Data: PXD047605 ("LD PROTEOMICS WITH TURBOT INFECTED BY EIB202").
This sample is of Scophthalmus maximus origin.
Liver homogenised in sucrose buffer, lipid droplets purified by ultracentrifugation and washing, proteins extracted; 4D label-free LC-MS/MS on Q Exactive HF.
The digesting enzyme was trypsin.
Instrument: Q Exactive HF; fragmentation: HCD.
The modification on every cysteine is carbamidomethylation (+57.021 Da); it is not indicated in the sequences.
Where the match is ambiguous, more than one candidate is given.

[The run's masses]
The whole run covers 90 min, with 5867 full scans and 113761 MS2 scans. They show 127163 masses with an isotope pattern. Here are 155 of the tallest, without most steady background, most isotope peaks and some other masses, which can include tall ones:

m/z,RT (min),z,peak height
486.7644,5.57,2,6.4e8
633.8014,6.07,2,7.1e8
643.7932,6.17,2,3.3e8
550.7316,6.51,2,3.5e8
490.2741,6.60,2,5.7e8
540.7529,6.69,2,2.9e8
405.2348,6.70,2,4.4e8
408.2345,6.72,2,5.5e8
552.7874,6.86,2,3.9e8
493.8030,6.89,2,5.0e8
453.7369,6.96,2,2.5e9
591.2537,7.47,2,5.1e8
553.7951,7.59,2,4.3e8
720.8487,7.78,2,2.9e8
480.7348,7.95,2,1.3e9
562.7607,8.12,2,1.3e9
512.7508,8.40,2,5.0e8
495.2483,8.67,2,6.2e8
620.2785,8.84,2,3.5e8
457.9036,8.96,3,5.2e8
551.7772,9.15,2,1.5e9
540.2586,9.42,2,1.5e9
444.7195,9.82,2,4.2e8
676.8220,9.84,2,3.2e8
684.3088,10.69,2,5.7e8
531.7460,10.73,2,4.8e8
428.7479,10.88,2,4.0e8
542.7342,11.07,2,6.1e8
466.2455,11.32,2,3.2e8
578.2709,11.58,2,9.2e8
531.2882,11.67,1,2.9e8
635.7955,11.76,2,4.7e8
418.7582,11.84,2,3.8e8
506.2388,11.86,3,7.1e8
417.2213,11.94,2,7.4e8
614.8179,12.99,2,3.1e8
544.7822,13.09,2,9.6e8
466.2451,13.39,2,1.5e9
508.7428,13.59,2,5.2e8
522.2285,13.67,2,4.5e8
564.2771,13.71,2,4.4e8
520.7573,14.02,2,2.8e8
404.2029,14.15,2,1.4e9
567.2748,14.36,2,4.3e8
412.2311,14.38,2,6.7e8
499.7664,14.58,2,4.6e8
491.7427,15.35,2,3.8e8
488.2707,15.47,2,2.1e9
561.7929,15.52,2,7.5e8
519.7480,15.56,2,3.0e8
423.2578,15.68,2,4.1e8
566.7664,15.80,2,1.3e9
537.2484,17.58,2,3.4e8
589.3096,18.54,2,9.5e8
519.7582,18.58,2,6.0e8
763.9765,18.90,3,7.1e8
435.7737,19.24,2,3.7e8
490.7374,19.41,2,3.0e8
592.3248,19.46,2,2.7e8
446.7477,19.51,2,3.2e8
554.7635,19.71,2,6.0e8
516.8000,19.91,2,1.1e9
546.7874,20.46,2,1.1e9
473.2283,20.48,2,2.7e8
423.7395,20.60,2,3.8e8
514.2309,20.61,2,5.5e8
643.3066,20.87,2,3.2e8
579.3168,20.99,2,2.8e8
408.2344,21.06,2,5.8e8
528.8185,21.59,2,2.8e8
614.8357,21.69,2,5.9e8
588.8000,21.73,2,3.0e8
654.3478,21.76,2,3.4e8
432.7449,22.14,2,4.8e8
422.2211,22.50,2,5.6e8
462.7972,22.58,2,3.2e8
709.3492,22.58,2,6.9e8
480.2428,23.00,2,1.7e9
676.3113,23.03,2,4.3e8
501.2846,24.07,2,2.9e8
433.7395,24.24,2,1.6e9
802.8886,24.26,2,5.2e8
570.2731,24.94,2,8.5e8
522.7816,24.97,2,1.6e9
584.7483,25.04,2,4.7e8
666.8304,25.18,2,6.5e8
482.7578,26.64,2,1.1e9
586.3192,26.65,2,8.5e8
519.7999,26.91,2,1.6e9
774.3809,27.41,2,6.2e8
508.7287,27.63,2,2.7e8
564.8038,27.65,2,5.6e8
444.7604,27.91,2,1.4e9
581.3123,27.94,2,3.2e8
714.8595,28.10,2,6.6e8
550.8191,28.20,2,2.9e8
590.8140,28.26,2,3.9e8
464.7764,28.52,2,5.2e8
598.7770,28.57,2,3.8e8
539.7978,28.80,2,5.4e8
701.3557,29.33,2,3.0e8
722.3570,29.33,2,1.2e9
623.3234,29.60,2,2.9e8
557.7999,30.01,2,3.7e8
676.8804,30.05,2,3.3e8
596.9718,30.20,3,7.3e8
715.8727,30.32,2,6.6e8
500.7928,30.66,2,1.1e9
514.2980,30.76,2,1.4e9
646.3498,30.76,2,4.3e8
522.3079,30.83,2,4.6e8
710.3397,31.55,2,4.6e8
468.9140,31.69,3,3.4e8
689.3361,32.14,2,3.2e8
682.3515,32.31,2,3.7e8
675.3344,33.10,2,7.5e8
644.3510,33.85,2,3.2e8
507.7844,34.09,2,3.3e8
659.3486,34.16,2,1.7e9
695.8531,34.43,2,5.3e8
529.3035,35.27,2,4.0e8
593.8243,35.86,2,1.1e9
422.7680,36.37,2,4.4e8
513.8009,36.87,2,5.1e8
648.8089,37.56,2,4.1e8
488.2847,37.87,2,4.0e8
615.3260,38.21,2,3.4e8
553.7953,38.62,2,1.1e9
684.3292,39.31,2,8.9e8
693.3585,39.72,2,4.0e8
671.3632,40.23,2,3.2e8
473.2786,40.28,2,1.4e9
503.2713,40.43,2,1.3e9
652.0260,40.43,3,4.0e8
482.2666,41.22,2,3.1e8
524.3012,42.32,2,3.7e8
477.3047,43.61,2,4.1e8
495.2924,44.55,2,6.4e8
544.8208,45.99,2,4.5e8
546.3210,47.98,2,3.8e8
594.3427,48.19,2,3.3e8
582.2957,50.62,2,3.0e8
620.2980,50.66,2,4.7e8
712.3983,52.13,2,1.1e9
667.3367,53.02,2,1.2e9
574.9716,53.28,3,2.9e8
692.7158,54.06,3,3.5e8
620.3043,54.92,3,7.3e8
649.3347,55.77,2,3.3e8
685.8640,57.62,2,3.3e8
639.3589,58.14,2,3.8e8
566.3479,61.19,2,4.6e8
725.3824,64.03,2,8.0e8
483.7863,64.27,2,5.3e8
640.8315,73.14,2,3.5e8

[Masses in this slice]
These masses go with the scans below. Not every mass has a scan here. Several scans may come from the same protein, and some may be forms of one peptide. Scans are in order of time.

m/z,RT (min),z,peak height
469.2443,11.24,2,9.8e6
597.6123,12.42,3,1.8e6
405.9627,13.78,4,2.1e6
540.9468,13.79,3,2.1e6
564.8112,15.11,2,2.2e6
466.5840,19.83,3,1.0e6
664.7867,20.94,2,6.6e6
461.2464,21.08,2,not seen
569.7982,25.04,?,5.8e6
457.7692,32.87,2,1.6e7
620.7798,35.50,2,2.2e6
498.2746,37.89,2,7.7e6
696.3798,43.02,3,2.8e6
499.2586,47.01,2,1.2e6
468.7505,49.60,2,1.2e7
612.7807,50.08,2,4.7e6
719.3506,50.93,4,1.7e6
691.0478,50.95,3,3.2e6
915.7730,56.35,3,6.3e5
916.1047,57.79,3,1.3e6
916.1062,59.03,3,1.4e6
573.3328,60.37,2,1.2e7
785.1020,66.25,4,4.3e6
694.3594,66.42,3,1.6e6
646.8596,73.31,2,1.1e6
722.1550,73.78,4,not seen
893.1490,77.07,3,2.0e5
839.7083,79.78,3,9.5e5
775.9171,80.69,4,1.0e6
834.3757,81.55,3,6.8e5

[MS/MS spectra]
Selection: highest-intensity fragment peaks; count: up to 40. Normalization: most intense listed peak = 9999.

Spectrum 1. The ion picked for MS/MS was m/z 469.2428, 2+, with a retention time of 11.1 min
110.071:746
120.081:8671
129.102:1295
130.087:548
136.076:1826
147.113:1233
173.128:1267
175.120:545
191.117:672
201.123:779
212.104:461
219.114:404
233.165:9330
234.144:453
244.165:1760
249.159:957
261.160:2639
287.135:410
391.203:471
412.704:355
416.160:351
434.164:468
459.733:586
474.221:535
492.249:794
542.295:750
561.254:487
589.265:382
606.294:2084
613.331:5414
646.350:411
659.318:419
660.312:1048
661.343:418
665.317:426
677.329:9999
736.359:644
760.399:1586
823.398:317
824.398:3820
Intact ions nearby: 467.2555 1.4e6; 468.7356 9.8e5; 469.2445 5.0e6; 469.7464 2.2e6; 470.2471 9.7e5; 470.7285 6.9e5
Ions assigned: 147.113 y1 +K | 244.165 y2 +P | 391.203 y3 +M[+15.9949] | 492.249 y4 +T | 606.294 y5 +N | 677.329 y6 +A | 824.398 y7 +F | 412.704 y7(2+) | 261.160 b2 +LF | 129.102 y1-H2O | 130.087 y1-NH3 | 542.295 y5-CH4SO | 589.265 y5-NH3 | 613.331 y6-CH4SO | 659.318 y6-H2O | 760.399 y7-CH4SO | 233.165 a2 | 191.117 int FA-CO | 219.114 int FA | 287.135 int ANT | 120.081 F immonium
Leading candidate: LFANTM[+15.9949]PK
How sure: 0.99
Protein: Dimethylglycine dehydrogenase, mitochondrial (DMGDH, A0A2U9B9R3)

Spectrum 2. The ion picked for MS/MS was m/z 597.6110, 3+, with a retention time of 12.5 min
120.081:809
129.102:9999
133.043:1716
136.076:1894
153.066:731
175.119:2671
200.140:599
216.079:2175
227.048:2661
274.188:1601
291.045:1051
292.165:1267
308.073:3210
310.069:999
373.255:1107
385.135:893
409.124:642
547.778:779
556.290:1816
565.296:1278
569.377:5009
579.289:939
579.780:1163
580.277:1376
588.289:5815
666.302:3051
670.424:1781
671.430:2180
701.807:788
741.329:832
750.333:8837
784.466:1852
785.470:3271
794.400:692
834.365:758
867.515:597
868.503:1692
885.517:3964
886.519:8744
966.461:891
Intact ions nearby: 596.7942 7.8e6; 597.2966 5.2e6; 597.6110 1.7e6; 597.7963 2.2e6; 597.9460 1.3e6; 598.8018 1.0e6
Ions assigned: 175.119 y1 +R | 666.302 y5 | 794.400 y6 +K | 701.807 y12(2+) | 750.333 y13(2+) +P | 292.165 b2 +YK | 834.365 b8 | 741.329 y13-H2O(2+) | 385.135 int PGDD | 120.081 F immonium | 133.043 C(cam) immonium | 136.076 Y immonium
Leading candidate: YKPGDDTGYKPSFCR
How sure: 0.90
Protein: Dimethylglycine dehydrogenase, mitochondrial (DMGDH, A0A2U9B9R3)

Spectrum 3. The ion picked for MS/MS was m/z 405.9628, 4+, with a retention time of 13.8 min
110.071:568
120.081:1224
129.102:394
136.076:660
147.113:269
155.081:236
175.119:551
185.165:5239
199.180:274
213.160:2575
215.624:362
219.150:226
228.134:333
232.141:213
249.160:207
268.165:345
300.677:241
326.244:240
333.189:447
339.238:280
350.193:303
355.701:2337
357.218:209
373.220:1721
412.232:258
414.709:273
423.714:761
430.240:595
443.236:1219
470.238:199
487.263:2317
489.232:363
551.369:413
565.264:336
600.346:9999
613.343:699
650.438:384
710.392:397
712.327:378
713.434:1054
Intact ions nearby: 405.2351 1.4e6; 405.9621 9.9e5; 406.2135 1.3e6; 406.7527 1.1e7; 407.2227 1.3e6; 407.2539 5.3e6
Ions assigned: 175.119 y1 +R | 232.141 y2 +G | 333.189 y3 +T | 430.240 y4 +P | 215.624 y4(2+) | 443.236 y12(3+) | 423.714 b8(2+) | 489.232 b9(2+) +M | 412.232 y4-H2O | 414.709 b8-H2O(2+) | 129.102 a2 | 110.071 H immonium
Leading candidate: VGHTNISHMLTPTGR
How sure: 0.99
Protein: Dimethylglycine dehydrogenase, mitochondrial (DMGDH, A0A2U9B9R3)

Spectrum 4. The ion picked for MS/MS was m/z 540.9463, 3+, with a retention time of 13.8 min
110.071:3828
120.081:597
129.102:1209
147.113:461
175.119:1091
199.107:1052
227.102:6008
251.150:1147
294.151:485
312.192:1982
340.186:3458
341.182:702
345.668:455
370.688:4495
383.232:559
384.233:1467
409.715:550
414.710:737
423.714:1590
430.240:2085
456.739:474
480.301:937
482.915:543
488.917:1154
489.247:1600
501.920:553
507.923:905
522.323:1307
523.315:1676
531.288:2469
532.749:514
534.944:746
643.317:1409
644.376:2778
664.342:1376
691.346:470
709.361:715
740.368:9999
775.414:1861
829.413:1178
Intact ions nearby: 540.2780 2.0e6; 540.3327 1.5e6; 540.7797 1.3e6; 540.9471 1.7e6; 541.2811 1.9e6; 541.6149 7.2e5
Same neutral mass as scan 3, in a different charge state and at about the same time. The peaks in common include scan 3's b8(2+), y1 and y4.
Ions assigned: 175.119 y1 +R | 430.240 y4 +PTG | 531.288 y5 +T | 644.376 y6 +L | 775.414 y7 +M | 456.739 y8(2+) +H | 664.342 y12(2+) | 488.917 y13(3+) +H | 507.923 y14(3+) +G | 709.361 b7 | 423.714 b8(2+) +H | 691.346 b7-H2O | 414.710 b8-H2O(2+) | 129.102 a2 | 534.944 prec-H2O(3+) | 312.192 int LTP | 110.071 H immonium | 489.247 y13(3+) iso1
Leading candidate: VGHTNISHMLTPTGR
How sure: 0.99
Protein: Dimethylglycine dehydrogenase, mitochondrial (DMGDH, A0A2U9B9R3)

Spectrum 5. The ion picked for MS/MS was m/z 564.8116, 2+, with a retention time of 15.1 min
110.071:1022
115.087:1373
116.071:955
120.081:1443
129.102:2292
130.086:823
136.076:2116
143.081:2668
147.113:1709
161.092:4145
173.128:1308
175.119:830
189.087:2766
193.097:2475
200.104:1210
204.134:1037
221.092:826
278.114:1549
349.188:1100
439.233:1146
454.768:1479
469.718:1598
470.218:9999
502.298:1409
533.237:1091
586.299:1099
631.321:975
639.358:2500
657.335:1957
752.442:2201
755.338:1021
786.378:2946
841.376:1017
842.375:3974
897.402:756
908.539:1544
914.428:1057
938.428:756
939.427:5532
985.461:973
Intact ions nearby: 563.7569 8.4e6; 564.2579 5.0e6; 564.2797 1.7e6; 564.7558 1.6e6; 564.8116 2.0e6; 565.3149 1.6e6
Ions assigned: 147.113 y1 +K | 204.134 y2 +G | 502.298 y6 | 639.358 y7 +H | 752.442 y8 +I | 908.539 y10 +GV | 454.768 y10(2+) | 221.092 b2 +GY | 278.114 b3 +G | 129.102 y1-H2O | 130.086 y1-NH3 | 193.097 a2 | 110.071 H immonium | 136.076 Y immonium
Leading candidate: GYGVIHAGGIGK
How sure: 0.99
Protein: Dimethylglycine dehydrogenase, mitochondrial (DMGDH, A0A2U9B9R3)

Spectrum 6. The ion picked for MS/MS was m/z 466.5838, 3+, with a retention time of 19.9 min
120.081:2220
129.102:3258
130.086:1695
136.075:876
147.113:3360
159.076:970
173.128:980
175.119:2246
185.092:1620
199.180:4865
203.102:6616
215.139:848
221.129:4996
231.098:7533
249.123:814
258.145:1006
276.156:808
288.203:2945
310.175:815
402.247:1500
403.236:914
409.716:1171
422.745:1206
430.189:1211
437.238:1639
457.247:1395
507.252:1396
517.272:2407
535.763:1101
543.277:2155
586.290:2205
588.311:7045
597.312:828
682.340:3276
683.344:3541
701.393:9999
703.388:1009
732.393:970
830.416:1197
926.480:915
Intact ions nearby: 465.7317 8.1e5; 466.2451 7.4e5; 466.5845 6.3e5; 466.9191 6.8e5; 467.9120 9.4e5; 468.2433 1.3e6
Ions assigned: 175.119 y1 +R | 288.203 y2 +L | 403.236 y3 +D | 926.480 y8 | 507.252 y9(2+) +S | 535.763 y10(2+) +G | 586.290 y11(2+) +T | 199.180 a2
Leading candidate: LITGSGSELHDLR
How sure: 0.99
Protein: Dimethylglycine dehydrogenase, mitochondrial (DMGDH, A0A2U9B9R3)

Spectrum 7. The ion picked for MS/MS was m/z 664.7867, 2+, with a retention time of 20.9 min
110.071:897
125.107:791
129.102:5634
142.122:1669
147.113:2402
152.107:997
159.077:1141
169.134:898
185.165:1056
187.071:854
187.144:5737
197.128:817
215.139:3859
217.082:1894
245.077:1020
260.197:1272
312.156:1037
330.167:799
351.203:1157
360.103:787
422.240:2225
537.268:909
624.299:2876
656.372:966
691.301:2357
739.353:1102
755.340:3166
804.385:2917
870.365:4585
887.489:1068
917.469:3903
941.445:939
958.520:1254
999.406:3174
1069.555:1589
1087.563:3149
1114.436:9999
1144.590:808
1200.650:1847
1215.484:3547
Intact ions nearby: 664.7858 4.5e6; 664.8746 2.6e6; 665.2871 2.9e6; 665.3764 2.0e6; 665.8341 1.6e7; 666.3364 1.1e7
Ions assigned: 147.113 y1 +K | 351.203 y3 +GF | 422.240 y4 +A | 537.268 y5 +D | 624.299 y6 +S | 755.340 y7 +M | 870.365 y8 +D | 999.406 y9 +E | 1114.436 y10 +D | 1215.484 y11 +T | 215.139 b2 +LT | 330.167 b3 +D | 129.102 y1-H2O | 197.128 b2-H2O | 312.156 b3-H2O | 187.144 a2 | 159.077 int DA-CO | 187.071 int DA | 217.082 int TD | 245.077 int DE | 360.103 int DED
Leading candidate: LTDEDMSDAGFK
How sure: 0.99
Protein: Dimethylglycine dehydrogenase, mitochondrial (DMGDH, A0A2U9B9R3)
Looks chimeric with: KLEAANAELELK (2+, m/z 664.87): 260.197 y2 | 887.489 y8 | 958.520 y9 | 1069.555 b10 | 1087.563 y10 | 1200.650 y11

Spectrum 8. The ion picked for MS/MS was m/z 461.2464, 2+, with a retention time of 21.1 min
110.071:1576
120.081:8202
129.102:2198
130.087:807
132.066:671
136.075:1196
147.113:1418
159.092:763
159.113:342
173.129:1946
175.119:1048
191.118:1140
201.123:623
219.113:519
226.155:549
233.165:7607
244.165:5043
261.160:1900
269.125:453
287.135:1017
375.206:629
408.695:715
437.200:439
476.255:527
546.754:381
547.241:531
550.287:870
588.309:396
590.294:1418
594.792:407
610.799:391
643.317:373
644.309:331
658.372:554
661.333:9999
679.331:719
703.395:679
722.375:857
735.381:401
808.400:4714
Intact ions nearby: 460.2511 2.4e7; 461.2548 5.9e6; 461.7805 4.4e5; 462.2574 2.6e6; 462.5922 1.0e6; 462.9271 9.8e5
Compared with scan 1, the neutral mass is about 15.99 Da lighter. Recurring here: scan 1's b2, y1 and y2. Shifted by that mass: scan 1's y3 to 375.206, y4 to 476.255, y5 to 590.294, y6 to 661.333, y7 to 808.400.
Ions assigned: 147.113 y1 +K | 244.165 y2 +P | 375.206 y3 +M | 476.255 y4 +T | 590.294 y5 +N | 661.333 y6 +A | 808.400 y7 +F | 261.160 b2 +LF | 129.102 y1-H2O | 130.087 y1-NH3 | 226.155 y2-H2O | 643.317 y6-H2O | 644.309 y6-NH3 | 233.165 a2 | 191.118 int FA-CO | 219.113 int FA | 269.125 int ANT-H2O | 287.135 int ANT | 120.081 F immonium
Leading candidate: LFANTMPK
How sure: 0.99
Protein: Dimethylglycine dehydrogenase, mitochondrial (DMGDH, A0A2U9B9R3)

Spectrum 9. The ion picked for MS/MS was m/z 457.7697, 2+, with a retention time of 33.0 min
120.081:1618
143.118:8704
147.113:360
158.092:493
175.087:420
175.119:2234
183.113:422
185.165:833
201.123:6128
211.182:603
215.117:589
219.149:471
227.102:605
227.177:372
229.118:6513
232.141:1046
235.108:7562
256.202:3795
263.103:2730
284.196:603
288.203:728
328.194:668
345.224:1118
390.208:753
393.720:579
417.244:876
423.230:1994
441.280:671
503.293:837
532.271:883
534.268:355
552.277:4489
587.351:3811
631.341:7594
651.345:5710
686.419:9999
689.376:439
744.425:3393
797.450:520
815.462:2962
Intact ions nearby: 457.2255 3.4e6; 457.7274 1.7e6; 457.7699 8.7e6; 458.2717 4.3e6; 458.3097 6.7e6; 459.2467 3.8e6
Ions assigned: 175.119 y1 +R | 232.141 y2 +G | 345.224 y3 +L | 587.351 y5 +EL | 686.419 y6 +V | 815.462 y7 +E | 229.118 b2 +VE | 158.092 y1-NH3 | 328.194 y3-NH3 | 441.280 y4-NH3 | 797.450 y7-H2O | 201.123 a2 | 284.196 int LLG
Leading candidate: VEVELLGR
How sure: 0.99
Protein: Dimethylglycine dehydrogenase, mitochondrial (DMGDH, A0A2U9B9R3)

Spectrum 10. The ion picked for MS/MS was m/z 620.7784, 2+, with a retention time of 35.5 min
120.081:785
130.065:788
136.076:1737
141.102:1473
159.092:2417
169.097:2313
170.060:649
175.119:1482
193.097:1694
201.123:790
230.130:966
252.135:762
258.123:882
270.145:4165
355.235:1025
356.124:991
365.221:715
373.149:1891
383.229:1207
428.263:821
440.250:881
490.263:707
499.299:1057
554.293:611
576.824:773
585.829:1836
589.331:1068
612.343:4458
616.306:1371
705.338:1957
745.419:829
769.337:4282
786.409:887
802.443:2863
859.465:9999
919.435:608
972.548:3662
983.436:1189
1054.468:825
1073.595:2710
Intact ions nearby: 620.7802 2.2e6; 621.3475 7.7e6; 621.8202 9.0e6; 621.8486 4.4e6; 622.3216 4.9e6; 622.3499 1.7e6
Ions assigned: 769.337 y6 | 983.436 y8 +DV | 1054.468 y9 +A | 258.123 b2 +WA | 373.149 b3 +D | 201.123 y2-NH3 | 705.338 y6-CH4SO | 919.435 y8-CH4SO | 230.130 a2 | 120.081 F immonium | 159.092 W immonium
Leading candidate: WADVPFM[+15.9949]CAK
How sure: 0.90
Protein: Dimethylglycine dehydrogenase, mitochondrial (DMGDH, A0A2U9B9R3)

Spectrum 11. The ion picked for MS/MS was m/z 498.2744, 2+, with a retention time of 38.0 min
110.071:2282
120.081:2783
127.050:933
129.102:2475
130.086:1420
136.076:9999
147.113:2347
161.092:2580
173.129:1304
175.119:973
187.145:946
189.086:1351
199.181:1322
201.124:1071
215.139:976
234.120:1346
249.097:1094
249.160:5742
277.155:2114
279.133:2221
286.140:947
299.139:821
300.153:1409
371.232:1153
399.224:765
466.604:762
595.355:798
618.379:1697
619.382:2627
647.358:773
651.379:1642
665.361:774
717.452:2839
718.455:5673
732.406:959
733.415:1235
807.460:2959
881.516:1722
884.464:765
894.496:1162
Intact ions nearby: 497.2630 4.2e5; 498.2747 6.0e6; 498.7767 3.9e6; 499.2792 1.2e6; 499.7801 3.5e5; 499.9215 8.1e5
Ions assigned: 147.113 y1 +K | 651.379 y5 | 807.460 y7 +GV | 894.496 y8 +S | 189.086 b2 +TS | 129.102 y1-H2O | 130.086 y1-NH3 | 733.415 y6-NH3 | 161.092 a2 | 136.076 Y immonium
Leading candidate: TSGVYDLLK
How sure: 0.98
Protein: Dimethylglycine dehydrogenase, mitochondrial (DMGDH, A0A2U9B9R3)

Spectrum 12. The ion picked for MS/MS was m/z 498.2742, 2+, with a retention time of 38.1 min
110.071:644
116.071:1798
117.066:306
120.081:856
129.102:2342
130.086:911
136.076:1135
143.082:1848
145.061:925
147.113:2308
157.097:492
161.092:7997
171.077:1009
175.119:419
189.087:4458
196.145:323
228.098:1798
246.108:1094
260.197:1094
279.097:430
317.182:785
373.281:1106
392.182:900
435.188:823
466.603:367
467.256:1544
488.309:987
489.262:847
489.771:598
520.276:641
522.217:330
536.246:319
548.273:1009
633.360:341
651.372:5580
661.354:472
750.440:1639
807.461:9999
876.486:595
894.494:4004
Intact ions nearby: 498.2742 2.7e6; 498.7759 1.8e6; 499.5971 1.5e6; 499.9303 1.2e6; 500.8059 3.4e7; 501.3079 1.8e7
The same precursor as scan 11 and at about the same time. Recurring here: scan 11's b2, y1, y5, y7 and y8.
Ions assigned: 147.113 y1 +K | 260.197 y2 +L | 373.281 y3 +L | 488.309 y4 +D | 651.372 y5 +Y | 750.440 y6 +V | 807.461 y7 +G | 894.494 y8 +S | 189.087 b2 +TS | 246.108 b3 +G | 129.102 y1-H2O | 130.086 y1-NH3 | 633.360 y5-H2O | 317.182 y5-H2O(2+) | 876.486 y8-H2O | 171.077 b2-H2O | 228.098 b3-H2O | 161.092 a2 | 117.066 int SG-CO | 145.061 int SG | 157.097 int GV | 279.097 int YD | 392.182 int YDL | 435.188 int GVYD | 136.076 Y immonium
Leading candidate: TSGVYDLLK
How sure: 0.99
Protein: Dimethylglycine dehydrogenase, mitochondrial (DMGDH, A0A2U9B9R3)

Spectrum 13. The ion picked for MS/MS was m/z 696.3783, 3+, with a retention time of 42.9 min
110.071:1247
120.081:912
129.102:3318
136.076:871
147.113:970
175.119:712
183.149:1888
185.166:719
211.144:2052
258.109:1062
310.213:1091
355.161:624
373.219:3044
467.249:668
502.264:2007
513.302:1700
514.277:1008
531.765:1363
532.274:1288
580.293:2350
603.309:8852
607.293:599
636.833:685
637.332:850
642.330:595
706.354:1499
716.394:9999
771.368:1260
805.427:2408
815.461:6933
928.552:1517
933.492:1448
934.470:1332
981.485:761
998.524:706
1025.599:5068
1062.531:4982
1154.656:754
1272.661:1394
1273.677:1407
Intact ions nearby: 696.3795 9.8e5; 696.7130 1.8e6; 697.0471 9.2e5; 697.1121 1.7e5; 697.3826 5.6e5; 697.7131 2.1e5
Ions assigned: 175.119 y1 +R | 373.219 y3 +PT | 502.264 y4 +E | 603.309 y5 +T | 716.394 y6 +L | 815.461 y7 +V | 928.552 y8 +L | 1025.599 y9 +P | 513.302 y9(2+) | 1154.656 y10 +E | 607.293 b5 | 706.354 b6 +V | 805.427 b7 +V | 933.492 b8 +Q | 467.249 b8(2+) | 1062.531 b9 +E | 531.765 b9(2+) | 580.293 b10(2+) +P | 1272.661 b11 +L | 636.833 b11(2+) | 998.524 b9-CH4SO | 183.149 int PL-CO | 211.144 int PL | 258.109 int QE | 310.213 int PLV | 355.161 int QEP | 642.330 int PAM[+15.9949]VVQ | 136.076 Y immonium | 637.332 b11(2+) iso1
Leading candidate: KYPAM[+15.9949]VVQEPLVLTEPTR
How sure: 0.99
Protein: Dimethylglycine dehydrogenase, mitochondrial (DMGDH, A0A2U9B9R3)

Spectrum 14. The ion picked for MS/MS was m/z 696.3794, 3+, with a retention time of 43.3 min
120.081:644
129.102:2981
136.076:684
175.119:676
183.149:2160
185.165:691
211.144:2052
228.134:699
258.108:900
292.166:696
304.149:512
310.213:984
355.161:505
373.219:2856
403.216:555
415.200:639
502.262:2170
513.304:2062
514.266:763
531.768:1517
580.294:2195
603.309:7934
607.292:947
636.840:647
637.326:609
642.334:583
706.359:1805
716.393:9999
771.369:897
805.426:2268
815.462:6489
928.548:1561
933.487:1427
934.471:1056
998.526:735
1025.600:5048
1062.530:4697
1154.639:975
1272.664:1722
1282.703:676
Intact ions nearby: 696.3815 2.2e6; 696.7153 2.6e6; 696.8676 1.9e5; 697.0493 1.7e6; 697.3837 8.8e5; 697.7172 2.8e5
The same precursor as scan 13 and at about the same time. Shared peaks include that scan's y4, y5, y6, y7, y8, y9, y9(2+) and y10.
Ions assigned: 175.119 y1 +R | 373.219 y3 +PT | 502.262 y4 +E | 603.309 y5 +T | 716.393 y6 +L | 815.462 y7 +V | 928.548 y8 +L | 1025.600 y9 +P | 513.304 y9(2+) | 1154.639 y10 +E | 1282.703 y11 +Q | 292.166 b2 +KY | 607.292 b5 +PAM[+15.9949] | 304.149 b5(2+) | 706.359 b6 +V | 805.426 b7 +V | 403.216 b7(2+) | 933.487 b8 +Q | 1062.530 b9 +E | 531.768 b9(2+) | 580.294 b10(2+) +P | 1272.664 b11 +L | 636.840 b11(2+) | 998.526 b9-CH4SO | 183.149 int PL-CO | 211.144 int PL | 228.134 int VQ | 258.108 int QE | 310.213 int PLV | 355.161 int QEP | 415.200 int PAM[+15.9949]V | 514.266 int PAM[+15.9949]VV | 136.076 Y immonium
Leading candidate: KYPAM[+15.9949]VVQEPLVLTEPTR
How sure: 0.99
Protein: Dimethylglycine dehydrogenase, mitochondrial (DMGDH, A0A2U9B9R3)

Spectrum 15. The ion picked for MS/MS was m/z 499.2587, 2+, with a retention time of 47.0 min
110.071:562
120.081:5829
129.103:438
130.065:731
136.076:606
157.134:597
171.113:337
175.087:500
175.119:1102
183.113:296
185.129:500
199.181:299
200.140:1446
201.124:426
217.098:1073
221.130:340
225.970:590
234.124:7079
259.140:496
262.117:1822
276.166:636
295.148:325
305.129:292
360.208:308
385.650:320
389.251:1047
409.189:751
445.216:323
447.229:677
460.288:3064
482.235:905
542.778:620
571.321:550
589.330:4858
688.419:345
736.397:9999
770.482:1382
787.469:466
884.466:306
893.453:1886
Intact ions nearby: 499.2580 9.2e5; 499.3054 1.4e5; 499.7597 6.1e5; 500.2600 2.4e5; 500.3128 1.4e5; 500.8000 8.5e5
Ions assigned: 175.119 y1 +R | 276.166 y2 +T | 389.251 y3 +L | 460.288 y4 +A | 589.330 y5 +E | 736.397 y6 +F | 262.117 b2 +NF | 409.189 b3 +F | 259.140 y2-NH3 | 571.321 y5-H2O | 234.124 a2 | 157.134 int AL-CO | 185.129 int AL | 120.081 F immonium
Leading candidate: NFFEALTR
How sure: 0.98
Protein: Bromo domain-containing protein (F2P81_007888, A0A6A4T0Q4)

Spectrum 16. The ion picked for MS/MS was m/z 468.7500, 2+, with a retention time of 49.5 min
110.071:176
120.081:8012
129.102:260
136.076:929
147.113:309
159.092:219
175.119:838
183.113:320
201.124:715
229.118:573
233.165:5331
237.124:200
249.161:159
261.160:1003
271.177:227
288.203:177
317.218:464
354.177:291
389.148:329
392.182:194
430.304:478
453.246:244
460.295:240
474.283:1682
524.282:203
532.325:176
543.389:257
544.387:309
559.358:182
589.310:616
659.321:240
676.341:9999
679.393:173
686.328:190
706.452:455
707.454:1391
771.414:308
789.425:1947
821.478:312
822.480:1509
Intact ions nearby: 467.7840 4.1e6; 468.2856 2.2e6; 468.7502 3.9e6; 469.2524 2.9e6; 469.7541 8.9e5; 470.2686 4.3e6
Ions assigned: 175.119 y1 +R | 288.203 y2 +I | 474.283 y3 +W | 589.310 y4 +D | 676.341 y5 +S | 789.425 y6 +L | 261.160 b2 +FL | 271.177 y2-NH3 | 659.321 y5-NH3 | 771.414 y6-H2O | 233.165 a2 | 183.113 int LS-H2O | 201.124 int LS | 389.148 int SDW | 120.081 F immonium | 159.092 W immonium
Leading candidate: FLSDWIR
How sure: 0.99
Protein: Dimethylglycine dehydrogenase, mitochondrial (DMGDH, A0A2U9B9R3)
Looks chimeric with: LDYILGLK (2+, m/z 467.78): 147.113 y1 | 229.118 b2 | 317.218 y3 | 392.182 b3 | 430.304 y4 | 543.389 y5 | 706.452 y6 | 821.478 y7

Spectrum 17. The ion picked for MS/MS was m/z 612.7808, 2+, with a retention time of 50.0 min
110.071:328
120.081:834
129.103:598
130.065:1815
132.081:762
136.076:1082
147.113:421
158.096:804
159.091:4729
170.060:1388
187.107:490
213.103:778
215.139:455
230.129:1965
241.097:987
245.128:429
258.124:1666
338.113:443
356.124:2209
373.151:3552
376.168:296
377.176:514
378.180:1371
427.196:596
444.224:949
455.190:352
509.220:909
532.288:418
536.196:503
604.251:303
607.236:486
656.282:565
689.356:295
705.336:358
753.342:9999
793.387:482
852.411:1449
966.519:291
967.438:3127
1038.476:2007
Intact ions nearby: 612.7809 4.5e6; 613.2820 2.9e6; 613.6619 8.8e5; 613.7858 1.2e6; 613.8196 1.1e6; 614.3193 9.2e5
Relative to scan 10, this peptide measures about 16.00 Da lighter. Shared peaks include scan 10's b2 and b3. Moved by the same mass: that scan's y6 to 753.342, y8 to 967.438, y9 to 1038.476.
Ions assigned: 147.113 y1 +K | 378.180 y3 +CA | 509.220 y4 +M | 753.342 y6 +PF | 377.176 y6(2+) | 852.411 y7 +V | 967.438 y8 +D | 1038.476 y9 +A | 258.124 b2 +WA | 373.151 b3 +D | 129.103 y1-H2O | 230.129 a2 | 245.128 int PF | 376.168 int PFM | 536.196 int PFMC | 607.236 int PFMCA | 120.081 F immonium | 159.091 W immonium
Leading candidate: WADVPFMCAK
How sure: 0.99
Protein: Dimethylglycine dehydrogenase, mitochondrial (DMGDH, A0A2U9B9R3)

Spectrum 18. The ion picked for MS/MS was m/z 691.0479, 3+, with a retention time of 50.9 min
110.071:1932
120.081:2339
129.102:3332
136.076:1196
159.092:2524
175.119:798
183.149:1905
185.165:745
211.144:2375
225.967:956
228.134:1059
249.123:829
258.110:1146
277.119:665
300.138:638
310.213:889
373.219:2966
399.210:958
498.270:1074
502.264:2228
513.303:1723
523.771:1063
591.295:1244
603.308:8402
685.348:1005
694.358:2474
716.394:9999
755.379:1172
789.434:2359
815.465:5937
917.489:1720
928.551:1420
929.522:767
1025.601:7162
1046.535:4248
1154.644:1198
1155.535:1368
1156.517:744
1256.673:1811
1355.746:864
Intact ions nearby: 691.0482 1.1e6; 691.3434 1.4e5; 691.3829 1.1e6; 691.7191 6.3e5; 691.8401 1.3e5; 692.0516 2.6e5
Compared with scan 13, the neutral mass is about 15.99 Da lighter. The peaks in common include scan 13's y4, y5, y6, y7, y8, y9, y9(2+) and y10. Moved by the same mass, divided by the ion's charge: that scan's b5 to 591.295, b7 to 789.434, b8 to 917.489, b9 to 1046.535, b9(2+) to 523.771.
Ions assigned: 175.119 y1 +R | 373.219 y3 +PT | 502.264 y4 +E | 603.308 y5 +T | 716.394 y6 +L | 815.465 y7 +V | 928.551 y8 +L | 1025.601 y9 +P | 513.303 y9(2+) | 1154.644 y10 +E | 591.295 b5 | 789.434 b7 +VV | 917.489 b8 +Q | 1046.535 b9 +E | 523.771 b9(2+) | 1256.673 b11 +PL | 1355.746 b12 +V | 183.149 int PL-CO | 211.144 int PL | 228.134 int VQ | 258.110 int QE | 300.138 int PAM | 310.213 int PLV | 136.076 Y immonium
Leading candidate: KYPAMVVQEPLVLTEPTR
How sure: 0.99
Protein: Dimethylglycine dehydrogenase, mitochondrial (DMGDH, A0A2U9B9R3)

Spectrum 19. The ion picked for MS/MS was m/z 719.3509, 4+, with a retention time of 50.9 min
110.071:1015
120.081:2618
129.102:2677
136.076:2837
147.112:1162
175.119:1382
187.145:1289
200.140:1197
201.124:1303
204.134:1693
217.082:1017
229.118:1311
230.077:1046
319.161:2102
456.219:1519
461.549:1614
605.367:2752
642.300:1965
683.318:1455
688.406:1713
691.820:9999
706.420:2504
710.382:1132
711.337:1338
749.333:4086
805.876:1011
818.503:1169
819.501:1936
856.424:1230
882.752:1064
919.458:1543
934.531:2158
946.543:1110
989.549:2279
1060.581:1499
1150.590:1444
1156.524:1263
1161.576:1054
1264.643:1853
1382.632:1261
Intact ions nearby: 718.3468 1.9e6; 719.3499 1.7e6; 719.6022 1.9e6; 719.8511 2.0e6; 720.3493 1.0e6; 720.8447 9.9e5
Ions assigned: 147.112 y1 +K | 204.134 y2 +G | 319.161 y3 +N[+0.9840] | 456.219 y4 +H | 642.300 y5 +W | 856.424 y7 +TI | 1382.632 y12 | 691.820 y12(2+) | 461.549 y12(3+) | 749.333 y13(2+) +D | 805.876 y14(2+) +I | 605.367 b5 | 706.420 b6 +T | 819.501 b7 +L | 934.531 b8 +D | 1150.590 b10 +TD | 1264.643 b11 +N | 129.102 y1-H2O | 688.406 b6-H2O | 201.124 int LS | 217.082 int DT | 229.118 int LD | 230.077 int DN | 110.071 H immonium | 136.076 Y immonium
Leading candidate: KLSYITLDTDNIDPEGNETIWHN[+0.9840]GK
How sure: 0.99
Protein: Dimethylglycine dehydrogenase, mitochondrial (DMGDH, A0A2U9B9R3)

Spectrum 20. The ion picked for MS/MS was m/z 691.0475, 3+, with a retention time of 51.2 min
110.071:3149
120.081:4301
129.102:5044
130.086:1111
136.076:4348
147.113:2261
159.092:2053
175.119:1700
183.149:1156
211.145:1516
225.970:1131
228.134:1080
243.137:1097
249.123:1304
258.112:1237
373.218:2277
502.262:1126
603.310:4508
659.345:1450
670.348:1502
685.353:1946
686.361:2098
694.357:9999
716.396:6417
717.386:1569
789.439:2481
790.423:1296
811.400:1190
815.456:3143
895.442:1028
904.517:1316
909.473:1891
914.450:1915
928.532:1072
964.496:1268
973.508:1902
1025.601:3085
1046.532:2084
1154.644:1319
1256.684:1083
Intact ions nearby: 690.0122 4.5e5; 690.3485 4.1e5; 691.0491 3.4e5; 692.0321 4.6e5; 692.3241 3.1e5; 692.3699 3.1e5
The same precursor as scan 18 and at about the same time. Shared peaks include scan 18's y3, y4, y5, y6, y7, y8, y9 and y10.
Ions assigned: 175.119 y1 +R | 373.218 y3 +PT | 502.262 y4 +E | 603.310 y5 +T | 716.396 y6 +L | 815.456 y7 +V | 928.532 y8 +L | 1025.601 y9 +P | 1154.644 y10 +E | 789.439 b7 | 1046.532 b9 +QE | 1256.684 b11 +PL | 136.076 Y immonium
Leading candidate: KYPAMVVQEPLVLTEPTR
How sure: 0.99
Protein: Dimethylglycine dehydrogenase, mitochondrial (DMGDH, A0A2U9B9R3)

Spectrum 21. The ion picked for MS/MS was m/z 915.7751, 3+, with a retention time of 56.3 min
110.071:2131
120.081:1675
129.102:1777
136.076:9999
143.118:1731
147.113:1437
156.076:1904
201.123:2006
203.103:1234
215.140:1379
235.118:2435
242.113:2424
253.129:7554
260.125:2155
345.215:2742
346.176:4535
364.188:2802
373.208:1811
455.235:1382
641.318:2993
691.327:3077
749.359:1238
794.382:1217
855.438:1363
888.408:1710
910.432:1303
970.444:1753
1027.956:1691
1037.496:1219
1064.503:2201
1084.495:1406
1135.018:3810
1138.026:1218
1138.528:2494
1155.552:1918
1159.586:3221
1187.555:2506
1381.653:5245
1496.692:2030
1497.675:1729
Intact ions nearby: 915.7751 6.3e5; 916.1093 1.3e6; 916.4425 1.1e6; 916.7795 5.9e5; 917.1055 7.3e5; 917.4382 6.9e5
Ions assigned: 147.113 y1 +K | 455.235 y4 +HNG | 641.318 y5 +W | 855.438 y7 +TI | 1155.552 y10 +GNE | 1381.653 y12 +PE | 691.327 y12(2+) | 1496.692 y13 +D | 970.444 y17(2+) | 1027.956 y18(2+) +D | 1084.495 y19(2+) +L | 1135.018 y20(2+) +T | 201.123 b2 +LS | 364.188 b3 +Y | 129.102 y1-H2O | 1138.528 y10-NH3 | 346.176 b3-H2O | 215.140 int IT | 110.071 H immonium | 136.076 Y immonium
Leading candidate: LSYITLDTDNIDPEGNETIWHNGK
How sure: 0.99
Protein: Dimethylglycine dehydrogenase, mitochondrial (DMGDH, A0A2U9B9R3)

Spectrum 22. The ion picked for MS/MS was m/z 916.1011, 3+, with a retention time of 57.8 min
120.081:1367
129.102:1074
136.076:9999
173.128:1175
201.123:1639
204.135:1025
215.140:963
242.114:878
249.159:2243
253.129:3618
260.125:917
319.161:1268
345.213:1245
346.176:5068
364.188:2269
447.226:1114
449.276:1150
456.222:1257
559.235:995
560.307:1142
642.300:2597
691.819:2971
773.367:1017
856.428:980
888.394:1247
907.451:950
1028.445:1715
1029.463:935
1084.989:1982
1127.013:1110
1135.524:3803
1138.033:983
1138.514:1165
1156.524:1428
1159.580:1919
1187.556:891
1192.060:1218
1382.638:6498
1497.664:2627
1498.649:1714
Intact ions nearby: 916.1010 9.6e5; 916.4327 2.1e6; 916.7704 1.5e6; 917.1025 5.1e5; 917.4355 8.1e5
Relative to scan 21, this peptide measures about 0.98 Da heavier. The peaks in common include scan 21's b2 and b3. Shifted by that mass: scan 21's y4 to 456.222, y5 to 642.300, y7 to 856.428, y10 to 1156.524, y12 to 1382.638.
Ions assigned: 204.135 y2 +GK | 319.161 y3 +N[+0.9840] | 456.222 y4 +H | 642.300 y5 +W | 856.428 y7 +TI | 1156.524 y10 +GNE | 1382.638 y12 +PE | 691.819 y12(2+) | 1497.664 y13 +D | 1028.445 y18(2+) | 1084.989 y19(2+) +L | 1135.524 y20(2+) +T | 1192.060 y21(2+) +I | 201.123 b2 +LS | 364.188 b3 +Y | 129.102 y1-H2O | 1138.514 y10-H2O | 1127.013 y20-NH3(2+) | 346.176 b3-H2O | 560.307 b5-H2O | 173.128 a2 | 215.140 int IT | 136.076 Y immonium
Leading candidate: LSYITLDTDNIDPEGNETIWHN[+0.9840]GK
How sure: 0.99
Protein: Dimethylglycine dehydrogenase, mitochondrial (DMGDH, A0A2U9B9R3)

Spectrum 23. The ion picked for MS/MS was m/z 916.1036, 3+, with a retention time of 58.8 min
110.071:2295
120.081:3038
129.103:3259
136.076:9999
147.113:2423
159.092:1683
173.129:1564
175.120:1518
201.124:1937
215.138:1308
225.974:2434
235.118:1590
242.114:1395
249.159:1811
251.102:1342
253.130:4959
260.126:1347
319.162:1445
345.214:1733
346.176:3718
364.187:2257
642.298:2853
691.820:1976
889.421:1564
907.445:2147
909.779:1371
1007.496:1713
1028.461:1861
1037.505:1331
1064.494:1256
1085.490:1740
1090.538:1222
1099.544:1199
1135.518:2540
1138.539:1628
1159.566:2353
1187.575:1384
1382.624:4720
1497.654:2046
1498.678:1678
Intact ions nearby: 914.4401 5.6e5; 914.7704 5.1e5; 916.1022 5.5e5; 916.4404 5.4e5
The same precursor as scan 22. Shared peaks include that scan's b3, y3, y5, y12, y12(2+), y13, y18(2+) and y20(2+).
Ions assigned: 147.113 y1 +K | 319.162 y3 +N[+0.9840]G | 642.298 y5 +WH | 1382.624 y12 | 691.820 y12(2+) | 1497.654 y13 +D | 1028.461 y18(2+) | 1135.518 y20(2+) +TL | 201.124 b2 +LS | 364.187 b3 +Y | 129.103 y1-H2O | 1138.539 y10-H2O | 346.176 b3-H2O | 173.129 a2 | 215.138 int IT | 251.102 int SY | 110.071 H immonium | 136.076 Y immonium | 159.092 W immonium
Leading candidate: LSYITLDTDNIDPEGNETIWHN[+0.9840]GK
How sure: 0.85
Protein: Dimethylglycine dehydrogenase, mitochondrial (DMGDH, A0A2U9B9R3)

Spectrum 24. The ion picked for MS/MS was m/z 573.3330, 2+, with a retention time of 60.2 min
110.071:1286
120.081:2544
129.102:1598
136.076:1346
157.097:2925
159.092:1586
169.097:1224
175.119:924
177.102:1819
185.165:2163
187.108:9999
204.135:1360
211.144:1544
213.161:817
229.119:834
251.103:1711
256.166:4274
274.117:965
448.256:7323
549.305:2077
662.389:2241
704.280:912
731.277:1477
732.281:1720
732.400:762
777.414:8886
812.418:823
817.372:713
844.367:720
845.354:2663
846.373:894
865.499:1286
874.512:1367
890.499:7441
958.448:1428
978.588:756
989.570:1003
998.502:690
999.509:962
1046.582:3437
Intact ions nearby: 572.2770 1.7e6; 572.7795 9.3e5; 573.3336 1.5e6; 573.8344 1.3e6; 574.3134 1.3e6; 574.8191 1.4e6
Ions assigned: 204.135 y2 +GK | 448.256 y4 +PF | 549.305 y5 +T | 662.389 y6 +L | 777.414 y7 +D | 890.499 y8 +I | 989.570 y9 +V | 1046.582 y10 +G | 157.097 b2 +VG | 256.166 b3 +V | 187.108 y2-NH3 | 129.102 a2 | 185.165 int VI-CO | 213.161 int VI | 229.119 int ID | 120.081 F immonium
Leading candidate: VGVIDLTPFGK
How sure: 0.99
Protein: Dimethylglycine dehydrogenase, mitochondrial (DMGDH, A0A2U9B9R3)

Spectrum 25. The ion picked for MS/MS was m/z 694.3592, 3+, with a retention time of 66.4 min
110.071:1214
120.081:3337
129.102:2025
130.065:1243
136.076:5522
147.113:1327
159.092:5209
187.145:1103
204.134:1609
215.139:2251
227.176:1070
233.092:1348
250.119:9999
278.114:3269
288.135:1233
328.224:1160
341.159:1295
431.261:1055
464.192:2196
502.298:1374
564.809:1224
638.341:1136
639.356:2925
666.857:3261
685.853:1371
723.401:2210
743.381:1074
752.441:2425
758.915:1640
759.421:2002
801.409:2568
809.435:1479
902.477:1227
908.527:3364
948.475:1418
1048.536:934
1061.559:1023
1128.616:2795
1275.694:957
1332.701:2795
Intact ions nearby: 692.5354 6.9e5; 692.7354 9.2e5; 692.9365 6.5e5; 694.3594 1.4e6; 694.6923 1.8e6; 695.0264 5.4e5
Compared with scan 5, this peptide measures about 952.45 Da heavier. Shared peaks include scan 5's y1, y2, y6, y7, y8 and y10.
Ions assigned: 147.113 y1 +K | 204.134 y2 +G | 431.261 y5 +GGI | 502.298 y6 +A | 639.356 y7 +H | 752.441 y8 +I | 908.527 y10 +GV | 1128.616 y12 +GY | 564.809 y12(2+) | 1275.694 y13 +F | 638.341 y13(2+) | 1332.701 y14 +G | 666.857 y14(2+) | 723.401 y15(2+) +I | 758.915 y16(2+) +A | 809.435 y17(2+) +T | 902.477 y18(2+) +W | 278.114 b2 +NY | 464.192 b3 +W | 129.102 y1-H2O | 250.119 a2 | 288.135 int WT | 110.071 H immonium | 120.081 F immonium | 136.076 Y immonium | 159.092 W immonium | 759.421 y16(2+) iso1
Leading candidate: NYWTAIGFGYGVIHAGGIGK
How sure: 0.99
Protein: Dimethylglycine dehydrogenase, mitochondrial (DMGDH, A0A2U9B9R3)

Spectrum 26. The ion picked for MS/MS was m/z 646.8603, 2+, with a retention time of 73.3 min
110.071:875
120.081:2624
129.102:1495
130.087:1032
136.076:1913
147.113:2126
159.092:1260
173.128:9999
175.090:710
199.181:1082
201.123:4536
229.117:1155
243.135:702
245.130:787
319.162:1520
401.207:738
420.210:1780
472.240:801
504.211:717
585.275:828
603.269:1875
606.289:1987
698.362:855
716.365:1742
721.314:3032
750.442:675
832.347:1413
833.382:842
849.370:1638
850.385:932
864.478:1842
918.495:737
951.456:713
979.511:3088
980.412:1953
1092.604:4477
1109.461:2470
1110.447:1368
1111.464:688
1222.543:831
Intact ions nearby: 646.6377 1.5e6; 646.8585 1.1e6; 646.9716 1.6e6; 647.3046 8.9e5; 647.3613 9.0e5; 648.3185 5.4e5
Ions assigned: 147.113 y1 +K | 750.442 y6 | 864.478 y7 +N | 979.511 y8 +D | 1092.604 y9 +L | 201.123 b2 +SI | 129.102 y1-H2O | 130.087 y1-NH3 | 173.128 a2 | 229.117 int LD | 243.135 int EI | 120.081 F immonium
Leading candidate: SILDNFTEIIK
How sure: 0.99
Protein: Mediator of RNA polymerase II transcription subunit 22 (SMAX5B_010940, A0A2U9BTG0)
Looks chimeric with: MAATEVLIEMQDWTGDK (3+, m/z 646.64): 319.162 y3 | 420.210 y4 | 504.211 b5 | 606.289 y5 | 716.365 b7 | 721.314 y6 | 849.370 y7 | 980.412 y8 | 1109.461 y9 | 1222.543 y10

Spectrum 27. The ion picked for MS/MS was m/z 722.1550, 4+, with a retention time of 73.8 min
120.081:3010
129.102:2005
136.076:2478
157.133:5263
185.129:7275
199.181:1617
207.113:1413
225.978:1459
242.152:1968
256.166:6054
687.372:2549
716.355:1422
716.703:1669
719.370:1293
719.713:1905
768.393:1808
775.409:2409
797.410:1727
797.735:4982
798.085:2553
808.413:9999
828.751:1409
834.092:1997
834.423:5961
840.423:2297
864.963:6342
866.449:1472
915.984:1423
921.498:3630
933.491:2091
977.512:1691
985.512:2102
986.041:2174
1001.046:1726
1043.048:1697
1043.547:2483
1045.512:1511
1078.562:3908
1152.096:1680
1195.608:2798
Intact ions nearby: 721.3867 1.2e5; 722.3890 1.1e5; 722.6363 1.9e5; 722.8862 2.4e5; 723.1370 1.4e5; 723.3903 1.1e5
Ions assigned: -
Leading candidate: no reliable match

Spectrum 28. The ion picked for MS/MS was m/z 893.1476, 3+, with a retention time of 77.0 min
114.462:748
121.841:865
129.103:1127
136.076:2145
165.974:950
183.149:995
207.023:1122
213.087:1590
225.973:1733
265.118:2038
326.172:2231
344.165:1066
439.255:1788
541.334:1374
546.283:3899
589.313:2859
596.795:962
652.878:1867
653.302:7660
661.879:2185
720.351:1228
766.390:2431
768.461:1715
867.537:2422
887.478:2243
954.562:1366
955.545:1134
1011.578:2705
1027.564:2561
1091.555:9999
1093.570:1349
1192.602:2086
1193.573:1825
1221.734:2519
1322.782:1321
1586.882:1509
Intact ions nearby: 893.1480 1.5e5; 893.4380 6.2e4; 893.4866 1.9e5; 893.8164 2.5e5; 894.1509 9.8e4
Ions assigned: 653.302 y6 | 766.390 y7 +L | 1091.555 y10 +PDL | 546.283 y10(2+) | 1192.602 y11 +T | 596.795 y11(2+) | 541.334 b5 | 768.461 b7 +NI | 867.537 b8 +V | 954.562 b9 +S | 1011.578 b10 +G | 1221.734 b12 +PI | 1322.782 b13 +T | 661.879 b13(2+) | 1586.882 b15 +YT | 589.313 y6-CH4SO | 1027.564 y10-CH4SO | 652.878 b13-H2O(2+) | 887.478 prec-NH3(3+) | 213.087 int PD | 265.118 int TY | 326.172 int PDL | 344.165 int PM[+15.9949]V | 439.255 int PDLL | 136.076 Y immonium
Leading candidate: KADIINIVSGPITYTPDLLPM[+15.9949]VGPH
How sure: 0.85
Protein: Dimethylglycine dehydrogenase, mitochondrial (DMGDH, A0A2U9B9R3)

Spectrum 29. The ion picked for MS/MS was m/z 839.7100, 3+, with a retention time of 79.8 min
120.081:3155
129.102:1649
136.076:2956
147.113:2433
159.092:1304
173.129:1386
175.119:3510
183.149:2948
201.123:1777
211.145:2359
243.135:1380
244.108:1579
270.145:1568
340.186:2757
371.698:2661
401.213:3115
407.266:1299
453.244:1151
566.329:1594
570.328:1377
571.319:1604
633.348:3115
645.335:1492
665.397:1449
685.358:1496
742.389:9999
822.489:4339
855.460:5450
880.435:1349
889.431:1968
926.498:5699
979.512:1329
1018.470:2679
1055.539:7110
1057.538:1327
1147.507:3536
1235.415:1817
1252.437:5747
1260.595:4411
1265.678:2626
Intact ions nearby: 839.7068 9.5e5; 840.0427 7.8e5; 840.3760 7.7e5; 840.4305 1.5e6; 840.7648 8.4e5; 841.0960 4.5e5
Ions assigned: 147.113 y1 +K | 407.266 y3 +FI | 570.328 y4 +Y | 685.358 y5 +D | 855.460 y7 +GL | 926.498 y8 +A | 1055.539 y9 +E | 1265.678 y11 +PL | 633.348 y11(2+) | 244.108 b2 +GW | 1252.437 b11 | 129.102 y1-H2O | 1235.415 b11-NH3 | 183.149 int PL-CO | 211.145 int PL | 243.135 int LE | 340.186 int PLE | 120.081 F immonium | 136.076 Y immonium | 159.092 W immonium
Leading candidate: GWGAEM[+15.9949]NCDTNPLEAGLDYFIK
How sure: 0.90
Protein: Dimethylglycine dehydrogenase, mitochondrial (DMGDH, A0A2U9B9R3)
Looks chimeric with: LSSIASTDVLATVLEEM[+15.9949]PPFPER (3+, m/z 840.09): 175.119 y1 | 201.123 b2 | 401.213 y3 | 645.335 y5 | 742.389 y6 | 1018.470 y8 | 1147.507 y9 | 1260.595 y10

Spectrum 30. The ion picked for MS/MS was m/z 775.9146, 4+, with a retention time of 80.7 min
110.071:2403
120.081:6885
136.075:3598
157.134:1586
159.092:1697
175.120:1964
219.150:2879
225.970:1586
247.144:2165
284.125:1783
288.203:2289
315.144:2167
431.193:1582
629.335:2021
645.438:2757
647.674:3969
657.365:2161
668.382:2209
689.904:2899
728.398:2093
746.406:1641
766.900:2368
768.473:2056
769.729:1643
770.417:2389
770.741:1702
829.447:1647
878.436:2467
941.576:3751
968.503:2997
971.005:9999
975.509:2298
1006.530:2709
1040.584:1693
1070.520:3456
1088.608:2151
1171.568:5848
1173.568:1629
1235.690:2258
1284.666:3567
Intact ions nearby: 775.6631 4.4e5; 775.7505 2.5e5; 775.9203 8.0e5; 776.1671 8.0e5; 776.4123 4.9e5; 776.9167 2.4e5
Ions assigned: 175.120 y1 +R | 288.203 y2 +L | 1070.520 y10 | 1171.568 y11 +T | 829.447 y15(2+) | 971.005 y18(2+) +PGE | 647.674 y18(3+) | 1006.530 y19(2+) +A | 247.144 b2 +VF | 746.406 b7 | 975.509 b9 +TQ | 629.335 b6-H2O | 728.398 b7-H2O | 219.150 a2 | 284.125 int PGE | 431.193 int PGEF | 110.071 H immonium | 120.081 F immonium
Leading candidate: VFAEVTVTQLAPGEFLLITGSGSELHDLR via the M+1 peak
How sure: 0.90
Protein: Dimethylglycine dehydrogenase, mitochondrial (DMGDH, A0A2U9B9R3)

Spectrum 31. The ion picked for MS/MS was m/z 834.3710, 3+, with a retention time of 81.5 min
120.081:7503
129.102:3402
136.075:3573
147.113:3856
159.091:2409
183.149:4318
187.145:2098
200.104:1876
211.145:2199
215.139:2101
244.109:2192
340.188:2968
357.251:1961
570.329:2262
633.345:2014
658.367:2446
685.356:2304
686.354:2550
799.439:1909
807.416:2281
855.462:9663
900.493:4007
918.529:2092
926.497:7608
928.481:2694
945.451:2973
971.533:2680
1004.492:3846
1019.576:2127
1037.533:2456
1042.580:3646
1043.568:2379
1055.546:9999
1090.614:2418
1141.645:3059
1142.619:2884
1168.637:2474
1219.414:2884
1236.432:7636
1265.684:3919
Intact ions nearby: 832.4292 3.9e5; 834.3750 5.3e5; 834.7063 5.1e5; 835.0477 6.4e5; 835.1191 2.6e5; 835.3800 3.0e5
Relative to scan 29, this peptide measures about 16.02 Da lighter. The peaks in common include scan 29's y1, y4, y5, y7, y8, y9, y11 and y11(2+). Moved by the same mass: that scan's b11 to 1236.432.
Ions assigned: 147.113 y1 +K | 570.329 y4 +YFI | 685.356 y5 +D | 855.462 y7 +GL | 926.497 y8 +A | 1055.546 y9 +E | 1168.637 y10 +L | 1265.684 y11 +P | 633.345 y11(2+) | 244.109 b2 +GW | 1236.432 b11 | 129.102 y1-H2O | 1037.533 y9-H2O | 1219.414 b11-NH3 | 183.149 int PL-CO | 211.145 int PL | 340.188 int PLE | 120.081 F immonium | 136.075 Y immonium | 159.091 W immonium
Leading candidate: GWGAEMNCDTNPLEAGLDYFIK
How sure: 0.90
Protein: Dimethylglycine dehydrogenase, mitochondrial (DMGDH, A0A2U9B9R3)

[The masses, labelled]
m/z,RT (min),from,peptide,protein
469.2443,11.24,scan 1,LFANTM[+15.9949]PK,DMGDH
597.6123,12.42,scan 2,YKPGDDTGYKPSFCR,DMGDH
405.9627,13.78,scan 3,VGHTNISHMLTPTGR,DMGDH
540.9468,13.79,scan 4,VGHTNISHMLTPTGR,DMGDH
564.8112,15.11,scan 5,GYGVIHAGGIGK,DMGDH
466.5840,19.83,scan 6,LITGSGSELHDLR,DMGDH
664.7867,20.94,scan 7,LTDEDMSDAGFK,DMGDH
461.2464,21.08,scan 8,LFANTMPK,DMGDH
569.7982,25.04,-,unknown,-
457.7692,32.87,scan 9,VEVELLGR,DMGDH
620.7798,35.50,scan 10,WADVPFM[+15.9949]CAK,DMGDH
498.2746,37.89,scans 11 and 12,TSGVYDLLK,DMGDH
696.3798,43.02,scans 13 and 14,KYPAM[+15.9949]VVQEPLVLTEPTR,DMGDH
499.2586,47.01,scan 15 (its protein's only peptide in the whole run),NFFEALTR,Bromo domain-containing protein (A0A6A4T0Q4) (rests on one peptide)
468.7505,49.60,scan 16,FLSDWIR,DMGDH
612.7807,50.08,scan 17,WADVPFMCAK,DMGDH
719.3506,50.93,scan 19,KLSYITLDTDNIDPEGNETIWHN[+0.9840]GK,DMGDH
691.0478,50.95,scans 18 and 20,KYPAMVVQEPLVLTEPTR,DMGDH
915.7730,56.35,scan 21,LSYITLDTDNIDPEGNETIWHNGK,DMGDH
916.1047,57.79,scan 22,LSYITLDTDNIDPEGNETIWHN[+0.9840]GK,DMGDH
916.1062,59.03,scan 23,LSYITLDTDNIDPEGNETIWHN[+0.9840]GK,DMGDH
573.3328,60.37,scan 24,VGVIDLTPFGK,DMGDH
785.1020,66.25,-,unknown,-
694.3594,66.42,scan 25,NYWTAIGFGYGVIHAGGIGK,DMGDH
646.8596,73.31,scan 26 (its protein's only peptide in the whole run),SILDNFTEIIK,Mediator of RNA polymerase II transcription subunit 22 (A0A2U9BTG0) (rests on one peptide)
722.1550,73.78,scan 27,unknown,-
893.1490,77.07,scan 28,KADIINIVSGPITYTPDLLPM[+15.9949]VGPH,DMGDH
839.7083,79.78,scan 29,GWGAEM[+15.9949]NCDTNPLEAGLDYFIK,DMGDH
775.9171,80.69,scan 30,VFAEVTVTQLAPGEFLLITGSGSELHDLR via the M+1 peak,DMGDH
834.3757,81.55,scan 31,GWGAEMNCDTNPLEAGLDYFIK,DMGDH

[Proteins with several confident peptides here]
- Scans 1, 2, 3, 4, 5, 6, 7, 8, 9, 10, 11, 12, 13, 14, 16, 17, 18, 19, 20, 21, 22, 23, 24, 25, 28, 29, 30 and 31: 18 peptides of Dimethylglycine dehydrogenase, mitochondrial (DMGDH, A0A2U9B9R3). These scans cover residues 366-390, 395-421, 440-449, 476-484, 502-516, 534-544, 559-610, 649-660, 731-752, 776-800 and 834-859 of its 870 residues.